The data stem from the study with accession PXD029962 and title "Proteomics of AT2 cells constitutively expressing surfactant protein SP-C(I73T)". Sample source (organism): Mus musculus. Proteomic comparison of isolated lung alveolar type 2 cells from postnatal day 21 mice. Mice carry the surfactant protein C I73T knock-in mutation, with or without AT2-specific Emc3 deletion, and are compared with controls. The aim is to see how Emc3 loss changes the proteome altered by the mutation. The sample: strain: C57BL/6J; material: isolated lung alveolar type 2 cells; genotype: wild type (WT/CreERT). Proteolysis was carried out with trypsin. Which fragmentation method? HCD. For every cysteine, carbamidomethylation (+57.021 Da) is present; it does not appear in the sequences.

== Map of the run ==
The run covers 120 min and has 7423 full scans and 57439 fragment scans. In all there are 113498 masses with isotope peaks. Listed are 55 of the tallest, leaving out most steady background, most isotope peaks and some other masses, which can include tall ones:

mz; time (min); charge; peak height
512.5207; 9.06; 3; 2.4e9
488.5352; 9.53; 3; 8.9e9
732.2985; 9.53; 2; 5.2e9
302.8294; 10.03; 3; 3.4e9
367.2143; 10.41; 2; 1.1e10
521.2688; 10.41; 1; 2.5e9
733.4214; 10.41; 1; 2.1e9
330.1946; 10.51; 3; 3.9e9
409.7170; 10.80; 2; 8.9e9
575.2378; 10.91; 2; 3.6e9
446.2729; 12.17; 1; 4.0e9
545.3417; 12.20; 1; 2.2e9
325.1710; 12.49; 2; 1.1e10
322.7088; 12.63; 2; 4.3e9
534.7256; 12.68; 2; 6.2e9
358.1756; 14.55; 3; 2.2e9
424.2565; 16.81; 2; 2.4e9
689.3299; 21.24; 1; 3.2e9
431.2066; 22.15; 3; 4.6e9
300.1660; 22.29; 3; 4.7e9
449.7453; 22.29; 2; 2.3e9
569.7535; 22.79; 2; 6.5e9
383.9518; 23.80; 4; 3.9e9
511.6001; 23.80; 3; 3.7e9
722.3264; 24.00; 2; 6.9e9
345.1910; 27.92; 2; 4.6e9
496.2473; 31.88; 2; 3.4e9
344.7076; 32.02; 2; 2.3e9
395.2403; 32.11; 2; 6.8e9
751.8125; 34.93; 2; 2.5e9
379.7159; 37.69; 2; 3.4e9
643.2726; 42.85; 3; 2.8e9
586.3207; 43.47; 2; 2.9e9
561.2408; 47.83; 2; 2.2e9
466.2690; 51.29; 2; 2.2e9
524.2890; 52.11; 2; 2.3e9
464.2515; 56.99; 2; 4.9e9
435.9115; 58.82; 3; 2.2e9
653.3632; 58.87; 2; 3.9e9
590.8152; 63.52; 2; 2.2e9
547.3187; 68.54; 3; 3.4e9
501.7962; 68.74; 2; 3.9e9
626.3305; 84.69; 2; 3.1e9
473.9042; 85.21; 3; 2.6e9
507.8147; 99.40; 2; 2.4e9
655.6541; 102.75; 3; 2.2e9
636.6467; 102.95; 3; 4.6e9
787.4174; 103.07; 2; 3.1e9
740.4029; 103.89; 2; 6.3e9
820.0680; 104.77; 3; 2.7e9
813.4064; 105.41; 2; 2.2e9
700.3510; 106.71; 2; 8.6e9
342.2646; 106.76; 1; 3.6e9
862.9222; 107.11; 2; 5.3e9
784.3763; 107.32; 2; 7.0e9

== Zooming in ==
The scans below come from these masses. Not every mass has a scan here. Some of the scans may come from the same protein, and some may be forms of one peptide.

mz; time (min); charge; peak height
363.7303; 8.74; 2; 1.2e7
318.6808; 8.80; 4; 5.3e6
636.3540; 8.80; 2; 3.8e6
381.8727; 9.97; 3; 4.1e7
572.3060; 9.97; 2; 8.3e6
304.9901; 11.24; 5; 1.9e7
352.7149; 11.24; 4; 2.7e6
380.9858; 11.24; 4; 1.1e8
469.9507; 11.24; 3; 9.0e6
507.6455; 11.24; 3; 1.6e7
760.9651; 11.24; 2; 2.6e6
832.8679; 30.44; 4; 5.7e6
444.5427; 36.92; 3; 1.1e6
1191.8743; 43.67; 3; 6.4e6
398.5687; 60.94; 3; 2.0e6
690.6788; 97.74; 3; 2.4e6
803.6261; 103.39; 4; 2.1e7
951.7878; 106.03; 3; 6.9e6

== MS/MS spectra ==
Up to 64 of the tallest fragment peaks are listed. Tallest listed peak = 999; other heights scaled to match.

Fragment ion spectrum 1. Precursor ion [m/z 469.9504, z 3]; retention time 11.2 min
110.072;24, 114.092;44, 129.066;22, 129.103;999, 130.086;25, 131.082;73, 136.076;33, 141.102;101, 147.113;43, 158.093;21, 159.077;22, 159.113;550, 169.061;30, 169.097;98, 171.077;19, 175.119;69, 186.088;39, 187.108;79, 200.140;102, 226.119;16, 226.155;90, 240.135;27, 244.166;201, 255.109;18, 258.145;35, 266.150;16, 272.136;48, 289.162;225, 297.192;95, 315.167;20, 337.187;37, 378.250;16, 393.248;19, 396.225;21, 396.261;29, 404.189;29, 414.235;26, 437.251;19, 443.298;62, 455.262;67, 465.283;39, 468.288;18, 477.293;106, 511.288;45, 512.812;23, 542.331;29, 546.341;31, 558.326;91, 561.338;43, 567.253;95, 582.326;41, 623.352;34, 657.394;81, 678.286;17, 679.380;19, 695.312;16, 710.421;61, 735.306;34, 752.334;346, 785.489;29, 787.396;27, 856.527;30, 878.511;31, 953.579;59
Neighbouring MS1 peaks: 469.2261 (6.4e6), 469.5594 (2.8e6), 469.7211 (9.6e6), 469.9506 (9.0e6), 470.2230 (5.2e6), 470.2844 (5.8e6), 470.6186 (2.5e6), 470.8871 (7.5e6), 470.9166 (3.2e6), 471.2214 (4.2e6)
Ion assignments: y1 +K (147.113); y2 +P (244.166); y4 +AK (443.298); y5 +D (558.326); y6 +V (657.394); y7 +K (785.489); y7^2 (393.248); y8 +A (856.527); y9 +P (953.579); y9^2 (477.293); y10^2 +A (512.812); y11^2 +P (561.338); b2 +SA (159.077); b5 +KPA (455.262); b7 +PA (623.352); y1-18 (129.103); y1-17 (130.086); y2-18 (226.155); y9-18^2 (468.288); b5-18 (437.251); a2 (131.082); int. APA (240.135); int. PAP (266.150); int. AKP (297.192); int. DAK (315.167); int. PAPA (337.187); int. PAKV (396.261); int. AKVD (414.235); int. PAPAK (465.283); int. PAKVD (511.288); int. PAKVDA (582.326)
Candidate peptides:
1. SAKPAPAKVDAKPK, 99%

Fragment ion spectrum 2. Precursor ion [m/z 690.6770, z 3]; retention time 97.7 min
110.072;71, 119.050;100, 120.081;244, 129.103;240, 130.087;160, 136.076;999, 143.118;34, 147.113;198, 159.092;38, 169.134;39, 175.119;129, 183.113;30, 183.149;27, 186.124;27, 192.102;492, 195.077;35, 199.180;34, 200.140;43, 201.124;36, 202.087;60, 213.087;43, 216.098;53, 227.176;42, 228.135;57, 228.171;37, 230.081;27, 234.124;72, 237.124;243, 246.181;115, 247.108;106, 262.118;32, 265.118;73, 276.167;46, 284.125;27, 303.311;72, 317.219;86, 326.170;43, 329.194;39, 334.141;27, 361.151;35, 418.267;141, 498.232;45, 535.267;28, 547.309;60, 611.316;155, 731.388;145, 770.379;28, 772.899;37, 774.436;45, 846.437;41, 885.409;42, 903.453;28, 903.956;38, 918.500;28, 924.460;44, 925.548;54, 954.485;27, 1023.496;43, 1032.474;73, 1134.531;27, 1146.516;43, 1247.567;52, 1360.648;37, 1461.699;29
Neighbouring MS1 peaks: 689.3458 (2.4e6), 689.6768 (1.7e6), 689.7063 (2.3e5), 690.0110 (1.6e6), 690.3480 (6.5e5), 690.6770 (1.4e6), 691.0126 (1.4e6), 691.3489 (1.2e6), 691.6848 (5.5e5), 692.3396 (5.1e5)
Ion assignments: y1 +K (147.113); y2 +V (246.181); y3 +A (317.219); y4 +T (418.267); y5 +E (547.309); y7 +NI (774.436); y14^2 (772.899); y15^2 +F (846.437); y16^2 +N (903.453); b2 +YT (265.118); y1-18 (129.103); y1-17 (130.087); y2-18 (228.171); y4-17^2 (201.124); b2-18 (247.108); b3-18 (361.151); a2 (237.124); int. LN-28 (200.140); int. TN (216.098); int. LN (228.135); int. NF-28 (234.124); int. NF (262.118); int. FDA (334.141); imm F (120.081); imm Y (136.076); y16^2 iso1 (903.956)
Candidate peptides:
1. YTNFDAERDALNIETAVK, 99%

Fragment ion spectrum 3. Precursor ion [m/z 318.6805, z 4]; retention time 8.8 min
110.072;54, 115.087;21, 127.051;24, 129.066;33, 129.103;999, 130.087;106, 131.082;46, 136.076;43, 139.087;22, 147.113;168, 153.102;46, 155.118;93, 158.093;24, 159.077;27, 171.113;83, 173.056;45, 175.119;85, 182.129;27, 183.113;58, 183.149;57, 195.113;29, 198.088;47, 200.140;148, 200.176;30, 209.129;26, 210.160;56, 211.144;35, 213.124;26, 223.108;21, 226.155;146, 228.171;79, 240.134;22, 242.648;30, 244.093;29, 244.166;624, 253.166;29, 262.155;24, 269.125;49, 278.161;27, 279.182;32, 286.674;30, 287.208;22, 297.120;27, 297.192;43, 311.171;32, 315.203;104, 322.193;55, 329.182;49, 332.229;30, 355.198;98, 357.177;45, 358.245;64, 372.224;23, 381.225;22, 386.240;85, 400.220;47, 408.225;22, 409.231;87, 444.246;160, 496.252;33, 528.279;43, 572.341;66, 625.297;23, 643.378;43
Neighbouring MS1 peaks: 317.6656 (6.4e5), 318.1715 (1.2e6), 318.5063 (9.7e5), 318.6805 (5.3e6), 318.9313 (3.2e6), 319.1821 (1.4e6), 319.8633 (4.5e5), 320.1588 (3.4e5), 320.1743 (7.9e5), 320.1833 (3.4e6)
Ion assignments: y1 +K (147.113); y2 +P (244.166); y4 +AE (444.246); y5 +K (572.341); y5^2 (286.674); y6 +A (643.378); y6^2 (322.193); b2 +KV (228.171); b3 +S (315.203); b4 +A (386.240); y1-18 (129.103); y1-17 (130.087); y2-18 (226.155); y3-18 (355.198); y5-17^2 (278.161); b2-18 (210.160); b2-17 (211.144); b3-18 (297.192); a2 (200.176); a3 (287.208); a4 (358.245); int. ADG (244.093); int. KAE-18 (311.171); int. KAE (329.182); int. AKAE (400.220)
Candidate peptides:
1. KVSADGAAKAEPK, 99%

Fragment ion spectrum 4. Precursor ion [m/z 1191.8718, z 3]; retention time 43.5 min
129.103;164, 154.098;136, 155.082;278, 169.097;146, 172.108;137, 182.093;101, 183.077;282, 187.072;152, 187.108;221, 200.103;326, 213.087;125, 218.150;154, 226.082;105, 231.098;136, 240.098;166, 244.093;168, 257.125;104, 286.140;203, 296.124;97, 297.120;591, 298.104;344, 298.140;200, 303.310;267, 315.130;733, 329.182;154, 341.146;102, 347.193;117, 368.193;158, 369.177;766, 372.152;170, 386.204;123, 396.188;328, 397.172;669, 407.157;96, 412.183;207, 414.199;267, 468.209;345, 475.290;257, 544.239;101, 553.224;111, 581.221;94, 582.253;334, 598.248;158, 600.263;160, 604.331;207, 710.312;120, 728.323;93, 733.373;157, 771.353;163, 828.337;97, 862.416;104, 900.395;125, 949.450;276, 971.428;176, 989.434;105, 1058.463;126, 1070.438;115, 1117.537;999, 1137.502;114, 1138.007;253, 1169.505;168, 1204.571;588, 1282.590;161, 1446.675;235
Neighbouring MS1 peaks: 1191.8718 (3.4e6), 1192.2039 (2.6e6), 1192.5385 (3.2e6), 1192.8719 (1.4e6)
Ion assignments: y2 +AK (218.150); y3 +E (347.193); y4 +K (475.290); y5 +E (604.331); y6 +E (733.373); y7 +E (862.416); y8 +S (949.450); y10 +PA (1117.537); y11 +S (1204.571); y13 +NQ (1446.675); y21^2 (1137.502); b2 +QA (200.103); b3 +D (315.130); b4 +V (414.199); b6 +AD (600.263); b7 +Q (728.323); y1-18 (129.103); y3-18 (329.182); b2-18 (182.093); b2-17 (183.077); b3-18 (297.120); b3-17 (298.104); b4-18 (396.188); b4-17 (397.172); b5-17 (468.209); b6-18 (582.253); b7-18 (710.312); b11-18 (1169.505); b12-18 (1282.590); a2 (172.108); a4 (386.204); int. PA (169.097); int. AD (187.072); int. TE-18 (213.087); int. TE (231.098); int. DQ (244.093); int. QQ (257.125); int. ADV (286.140); int. PAE (298.140); int. DQQ (372.152); int. PAEN (412.183); int. PAENGE (598.248); y21^2 iso1 (1138.007)
Candidate peptides:
1. QADVADQQTTELPAENGETENQSPASEEEKEAK, 99%

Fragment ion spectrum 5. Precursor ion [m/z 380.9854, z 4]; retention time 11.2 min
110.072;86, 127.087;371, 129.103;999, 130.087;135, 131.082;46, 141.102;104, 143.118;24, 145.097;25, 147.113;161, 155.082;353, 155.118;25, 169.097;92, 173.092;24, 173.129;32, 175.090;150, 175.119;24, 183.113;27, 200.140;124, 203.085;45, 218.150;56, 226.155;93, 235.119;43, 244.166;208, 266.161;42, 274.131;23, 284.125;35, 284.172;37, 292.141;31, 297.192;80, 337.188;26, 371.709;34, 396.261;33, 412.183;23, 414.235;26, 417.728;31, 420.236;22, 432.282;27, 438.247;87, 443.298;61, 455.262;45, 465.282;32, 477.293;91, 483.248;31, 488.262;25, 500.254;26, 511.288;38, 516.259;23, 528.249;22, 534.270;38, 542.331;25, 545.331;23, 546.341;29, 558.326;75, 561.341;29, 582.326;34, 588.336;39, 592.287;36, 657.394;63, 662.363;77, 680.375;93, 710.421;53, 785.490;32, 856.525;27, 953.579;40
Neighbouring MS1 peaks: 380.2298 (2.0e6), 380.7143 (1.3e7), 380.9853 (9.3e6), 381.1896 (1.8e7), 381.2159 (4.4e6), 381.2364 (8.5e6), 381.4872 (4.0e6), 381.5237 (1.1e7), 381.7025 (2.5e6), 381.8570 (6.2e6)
Compared with scan 1, the neutral mass is about 113.08 Da heavier. The two peak together, so the shorter may have broken off the longer in the ion source. Shared peaks include scan 1's y4, y5, y6, y7, y8, y9, y9^2 and y11^2.
Ion assignments: y1 +K (147.113); y2 +P (244.166); y4 +AK (443.298); y5 +D (558.326); y6 +V (657.394); y7 +K (785.490); y8 +A (856.525); y9 +P (953.579); y9^2 (477.293); y11^2 +PA (561.341); y1-18 (129.103); y1-17 (130.087); y2-18 (226.155); b2-18 (183.113); a2 (173.129)
Candidate peptides:
1. LSAKPAPAKVDAKPK, 99%

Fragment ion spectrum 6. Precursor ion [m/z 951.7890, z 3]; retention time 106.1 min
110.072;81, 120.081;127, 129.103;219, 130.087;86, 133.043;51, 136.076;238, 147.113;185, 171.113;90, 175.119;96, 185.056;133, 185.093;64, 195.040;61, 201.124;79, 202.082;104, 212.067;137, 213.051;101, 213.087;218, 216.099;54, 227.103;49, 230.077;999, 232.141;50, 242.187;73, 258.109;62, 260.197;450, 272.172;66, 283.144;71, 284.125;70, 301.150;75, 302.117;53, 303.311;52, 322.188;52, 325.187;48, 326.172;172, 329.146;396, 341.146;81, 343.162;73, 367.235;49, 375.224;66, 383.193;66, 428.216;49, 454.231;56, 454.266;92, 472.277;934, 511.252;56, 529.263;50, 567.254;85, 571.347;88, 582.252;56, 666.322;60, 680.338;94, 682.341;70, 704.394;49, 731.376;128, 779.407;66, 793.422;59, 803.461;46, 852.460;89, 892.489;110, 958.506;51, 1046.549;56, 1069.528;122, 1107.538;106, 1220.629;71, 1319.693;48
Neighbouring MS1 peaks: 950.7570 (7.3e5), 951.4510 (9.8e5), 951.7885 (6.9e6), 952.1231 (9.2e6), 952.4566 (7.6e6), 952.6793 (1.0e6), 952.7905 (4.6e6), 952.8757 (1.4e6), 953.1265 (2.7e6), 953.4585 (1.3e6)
Ion assignments: y1 +K (147.113); y2 +L (260.197); y3 +D (375.224); y4 +P (472.277); y5 +V (571.347); y6 +C (731.376); y8 +NL (958.506); b2 +DN (230.077); b3 +V (329.146); b4 +V (428.216); b5 +T (529.263); b10 (1107.538); b11 +L (1220.629); b12 +V (1319.693); y1-18 (129.103); y1-17 (130.087); y2-18 (242.187); y4-18 (454.266); b2-18 (212.067); b2-17 (213.051); b5-18 (511.252); a2 (202.082); a3 (301.150); int. PD-28 (185.093); int. VT (201.124); int. PD (213.087); int. EQ (258.109); int. AHI (322.188); int. PDL (326.172); int. DNL (343.162); imm H (110.072); imm C(cam) (133.043)
Candidate peptides:
1. DNVVTEQAHILVDCGEDNLCVPDLK, 99%

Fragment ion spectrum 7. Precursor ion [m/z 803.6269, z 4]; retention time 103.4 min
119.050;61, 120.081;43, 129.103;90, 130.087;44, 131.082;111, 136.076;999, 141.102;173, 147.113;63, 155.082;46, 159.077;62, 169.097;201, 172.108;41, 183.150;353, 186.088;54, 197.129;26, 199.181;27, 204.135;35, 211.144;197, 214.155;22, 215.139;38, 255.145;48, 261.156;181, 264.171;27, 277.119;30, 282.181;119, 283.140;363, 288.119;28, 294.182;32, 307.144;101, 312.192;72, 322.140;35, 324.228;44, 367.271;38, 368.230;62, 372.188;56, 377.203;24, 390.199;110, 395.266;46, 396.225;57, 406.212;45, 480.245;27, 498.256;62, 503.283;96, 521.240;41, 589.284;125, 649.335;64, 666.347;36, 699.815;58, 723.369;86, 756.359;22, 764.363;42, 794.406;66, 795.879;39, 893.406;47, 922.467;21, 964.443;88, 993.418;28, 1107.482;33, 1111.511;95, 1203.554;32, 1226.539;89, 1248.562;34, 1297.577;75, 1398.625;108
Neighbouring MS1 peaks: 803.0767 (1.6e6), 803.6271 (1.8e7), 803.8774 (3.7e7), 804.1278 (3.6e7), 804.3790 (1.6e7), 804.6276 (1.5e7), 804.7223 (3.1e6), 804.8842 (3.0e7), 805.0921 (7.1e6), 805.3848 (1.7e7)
Ion assignments: -
Candidate peptides: unidentified

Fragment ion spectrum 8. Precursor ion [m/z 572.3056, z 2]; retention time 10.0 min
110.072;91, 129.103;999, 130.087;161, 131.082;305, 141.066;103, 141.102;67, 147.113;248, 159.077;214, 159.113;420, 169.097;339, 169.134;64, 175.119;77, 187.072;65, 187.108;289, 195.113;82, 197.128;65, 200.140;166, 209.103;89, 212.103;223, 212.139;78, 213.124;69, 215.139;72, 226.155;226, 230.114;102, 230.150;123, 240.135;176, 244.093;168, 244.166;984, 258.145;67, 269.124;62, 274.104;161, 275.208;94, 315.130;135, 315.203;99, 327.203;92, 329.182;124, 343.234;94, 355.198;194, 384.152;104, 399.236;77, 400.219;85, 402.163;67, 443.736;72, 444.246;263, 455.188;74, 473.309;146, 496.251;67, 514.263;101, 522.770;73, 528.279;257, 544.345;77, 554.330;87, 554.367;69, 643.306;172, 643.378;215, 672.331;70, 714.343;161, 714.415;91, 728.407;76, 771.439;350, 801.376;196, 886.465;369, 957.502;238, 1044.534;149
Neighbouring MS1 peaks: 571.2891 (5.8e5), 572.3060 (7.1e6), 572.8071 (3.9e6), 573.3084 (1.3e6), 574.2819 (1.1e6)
Against scan 3, this peptide measures about 128.10 Da lighter. Shared peaks include scan 3's y1, y2, y4 and y6. Shifted by that mass: scan 3's b3 to 187.108 (b2 here), b4 to 258.145 (b3 here).
Ion assignments: y1 +K (147.113); y2 +P (244.166); y4 +AE (444.246); y6 +AK (643.378); y7 +A (714.415); y8 +G (771.439); y9 +D (886.465); y9^2 (443.736); y10 +A (957.502); y11 +S (1044.534); y11^2 (522.770); b2 +VS (187.108); b3 +A (258.145); y1-18 (129.103); y1-17 (130.087); y2-18 (226.155); y3-18 (355.198); y5-18 (554.330); b2-18 (169.097); b3-18 (240.135); a2 (159.113); a3 (230.150); int. SA-28 (131.082); int. SA-18 (141.066); int. SA (159.077); int. AD (187.072); int. AK (200.140); int. ADG (244.093); int. SAD (274.104); int. ADGA (315.130); int. KAE (329.182); int. AKAE (400.219)
Candidate peptides:
1. VSADGAAKAEPK, 99%

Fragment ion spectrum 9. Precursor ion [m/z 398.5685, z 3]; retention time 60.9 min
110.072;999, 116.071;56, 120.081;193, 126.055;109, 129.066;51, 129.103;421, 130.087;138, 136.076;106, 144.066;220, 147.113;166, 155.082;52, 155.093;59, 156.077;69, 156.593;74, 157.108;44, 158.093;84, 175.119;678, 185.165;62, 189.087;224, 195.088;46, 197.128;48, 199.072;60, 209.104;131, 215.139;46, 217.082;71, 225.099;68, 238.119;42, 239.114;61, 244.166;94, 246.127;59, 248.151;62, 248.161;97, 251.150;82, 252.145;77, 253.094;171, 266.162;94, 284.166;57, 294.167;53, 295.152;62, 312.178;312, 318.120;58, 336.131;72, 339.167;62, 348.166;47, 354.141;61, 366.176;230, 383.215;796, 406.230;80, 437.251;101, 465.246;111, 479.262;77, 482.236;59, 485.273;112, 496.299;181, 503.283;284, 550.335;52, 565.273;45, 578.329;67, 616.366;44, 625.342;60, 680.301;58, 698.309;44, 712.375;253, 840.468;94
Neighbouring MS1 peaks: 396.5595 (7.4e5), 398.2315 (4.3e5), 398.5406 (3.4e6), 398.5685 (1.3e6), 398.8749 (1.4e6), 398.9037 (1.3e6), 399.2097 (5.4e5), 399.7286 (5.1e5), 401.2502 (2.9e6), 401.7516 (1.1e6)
Ion assignments: y1 +K (147.113); y2 +T (248.161); y4 +GT (406.230); y5 +P (503.283); y5^2 (252.145); y6 +I (616.366); b4 (465.246); b5 +L (578.329); y1-18 (129.103); y1-17 (130.087); y2-17^2 (116.071); y5-18 (485.273); a2 (185.165); a4 (437.251); a5 (550.335); int. LDH (366.176); int. LDHL (479.262); imm H (110.072)
Candidate peptides:
1. VLDHLIPGTTK, 99%
Likely also present: DTHKSEIAHR (3+, m/z 398.54): y1 (175.119); b2 (217.082); y2 (312.178); b3 (354.141); y3 (383.215); b4 (482.236); y4 (496.299); y5 (625.342); b6 (698.309); y6 (712.375); y7 (840.468)

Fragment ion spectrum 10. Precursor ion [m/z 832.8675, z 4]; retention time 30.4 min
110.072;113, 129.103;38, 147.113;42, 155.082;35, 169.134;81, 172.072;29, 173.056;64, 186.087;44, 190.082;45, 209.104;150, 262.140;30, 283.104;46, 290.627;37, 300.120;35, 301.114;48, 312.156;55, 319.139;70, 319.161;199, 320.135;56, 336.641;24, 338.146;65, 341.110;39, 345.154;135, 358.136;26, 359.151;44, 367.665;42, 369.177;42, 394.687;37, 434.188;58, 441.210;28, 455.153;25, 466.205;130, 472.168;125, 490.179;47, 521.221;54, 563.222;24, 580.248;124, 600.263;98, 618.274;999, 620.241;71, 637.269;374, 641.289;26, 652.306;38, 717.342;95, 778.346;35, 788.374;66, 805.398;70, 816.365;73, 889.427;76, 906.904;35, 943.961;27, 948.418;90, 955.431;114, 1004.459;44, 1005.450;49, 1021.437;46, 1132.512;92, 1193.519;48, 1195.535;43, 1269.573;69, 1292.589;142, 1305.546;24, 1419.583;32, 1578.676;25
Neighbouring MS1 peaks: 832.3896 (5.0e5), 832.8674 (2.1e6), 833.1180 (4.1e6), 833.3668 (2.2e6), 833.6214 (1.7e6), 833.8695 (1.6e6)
Ion assignments: y1 +K (147.113); y2 +D (262.140); y3 +G (319.161); y4 +D (434.188); y5 +S (521.221); y6 +P (618.274); y7 +V (717.342); y8 +A (788.374); y9 +T (889.427); y10 +D (1004.459); y12 +GA (1132.512); y13 +H (1269.573); y19^2 (906.904); y20^2 +P (955.431); b2 +HA (209.104); b3 +E (338.146); b4 +Q (466.205); b5 +N (580.248); b5^2 (290.627); b6 +G (637.269); b6^2 (319.139); b7^2 +P (367.665); b9 +VD (948.418); b13 (1305.546); b14 +N (1419.583); y1-18 (129.103); y6-18 (600.263); b3-18 (320.135); b5-17 (563.222); b6-17 (620.241); b7-17^2 (359.151); b8-17 (816.365); b21-18^2 (1021.437); int. GP (155.082); int. NG (172.072); int. DG (173.056); int. GQ (186.087); int. PSD (300.120); int. DGQ (301.114); int. PVD (312.156); int. DGQG (358.136); int. GPVD (369.177); int. PGSQA (441.210); int. PSDGD (472.168); imm H (110.072)
Candidate peptides:
1. HAEQNGPVDGQGDNPGSQAAEHGADTAVPSDGDK, 99%

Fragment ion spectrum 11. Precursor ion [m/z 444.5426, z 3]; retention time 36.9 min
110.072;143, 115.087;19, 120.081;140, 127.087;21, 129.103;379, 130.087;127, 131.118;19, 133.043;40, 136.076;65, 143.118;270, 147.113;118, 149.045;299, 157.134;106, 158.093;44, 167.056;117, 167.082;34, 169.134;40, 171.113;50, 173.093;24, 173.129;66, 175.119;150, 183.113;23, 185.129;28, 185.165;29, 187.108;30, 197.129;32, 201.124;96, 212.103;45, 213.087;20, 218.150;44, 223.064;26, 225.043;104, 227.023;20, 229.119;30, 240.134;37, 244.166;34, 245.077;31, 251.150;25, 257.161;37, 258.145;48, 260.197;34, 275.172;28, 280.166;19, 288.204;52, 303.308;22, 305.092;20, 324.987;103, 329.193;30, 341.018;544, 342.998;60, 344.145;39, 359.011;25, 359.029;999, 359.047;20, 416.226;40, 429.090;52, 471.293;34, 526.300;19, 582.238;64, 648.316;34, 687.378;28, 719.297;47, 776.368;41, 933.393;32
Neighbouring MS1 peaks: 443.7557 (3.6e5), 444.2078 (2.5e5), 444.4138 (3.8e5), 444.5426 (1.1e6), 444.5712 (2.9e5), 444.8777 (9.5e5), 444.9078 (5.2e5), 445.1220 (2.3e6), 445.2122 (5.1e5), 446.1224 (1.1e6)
Ion assignments: y1 +K (147.113); y5 (582.238); y6 +H (719.297); y8 +DV (933.393); b2 +GI (171.113); y1-18 (129.103); y1-17 (130.087); a2 (143.118); imm H (110.072); imm C(cam) (133.043)
Candidate peptides:
1. GIVEDVHCGSMK, 90%

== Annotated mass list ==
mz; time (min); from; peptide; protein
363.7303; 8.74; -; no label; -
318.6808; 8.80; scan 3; KVSADGAAKAEPK; Hmgn1
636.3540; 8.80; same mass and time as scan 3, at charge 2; KVSADGAAKAEPK; Hmgn1
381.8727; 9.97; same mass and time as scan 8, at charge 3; VSADGAAKAEPK; Hmgn1
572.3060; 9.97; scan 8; VSADGAAKAEPK; Hmgn1
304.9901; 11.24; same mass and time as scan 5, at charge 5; LSAKPAPAKVDAKPK; Hmgn1
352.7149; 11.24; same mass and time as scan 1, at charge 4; SAKPAPAKVDAKPK; Hmgn1
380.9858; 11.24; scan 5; LSAKPAPAKVDAKPK; Hmgn1
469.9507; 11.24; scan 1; SAKPAPAKVDAKPK; Hmgn1
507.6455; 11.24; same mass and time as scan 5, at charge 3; LSAKPAPAKVDAKPK; Hmgn1
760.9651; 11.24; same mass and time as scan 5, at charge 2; LSAKPAPAKVDAKPK; Hmgn1
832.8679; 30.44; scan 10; HAEQNGPVDGQGDNPGSQAAEHGADTAVPSDGDK; Hspa4
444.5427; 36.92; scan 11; GIVEDVHCGSMK; Smarca2
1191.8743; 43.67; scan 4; QADVADQQTTELPAENGETENQSPASEEEKEAK; Hmgn1
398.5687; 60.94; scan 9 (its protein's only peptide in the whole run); VLDHLIPGTTK; Mpv17 (rests on one peptide)
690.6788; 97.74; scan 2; YTNFDAERDALNIETAVK; Anxa2
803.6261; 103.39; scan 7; no label; -
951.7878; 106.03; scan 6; DNVVTEQAHILVDCGEDNLCVPDLK; Itga8

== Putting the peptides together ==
- Scans 1, 3, 4, 5 and 8: 5 peptides of Non-histone chromosomal protein HMG-14 (Hmgn1, P18608). These scans cover residues 5-17, 23-37 and 62-94 of its 96 residues.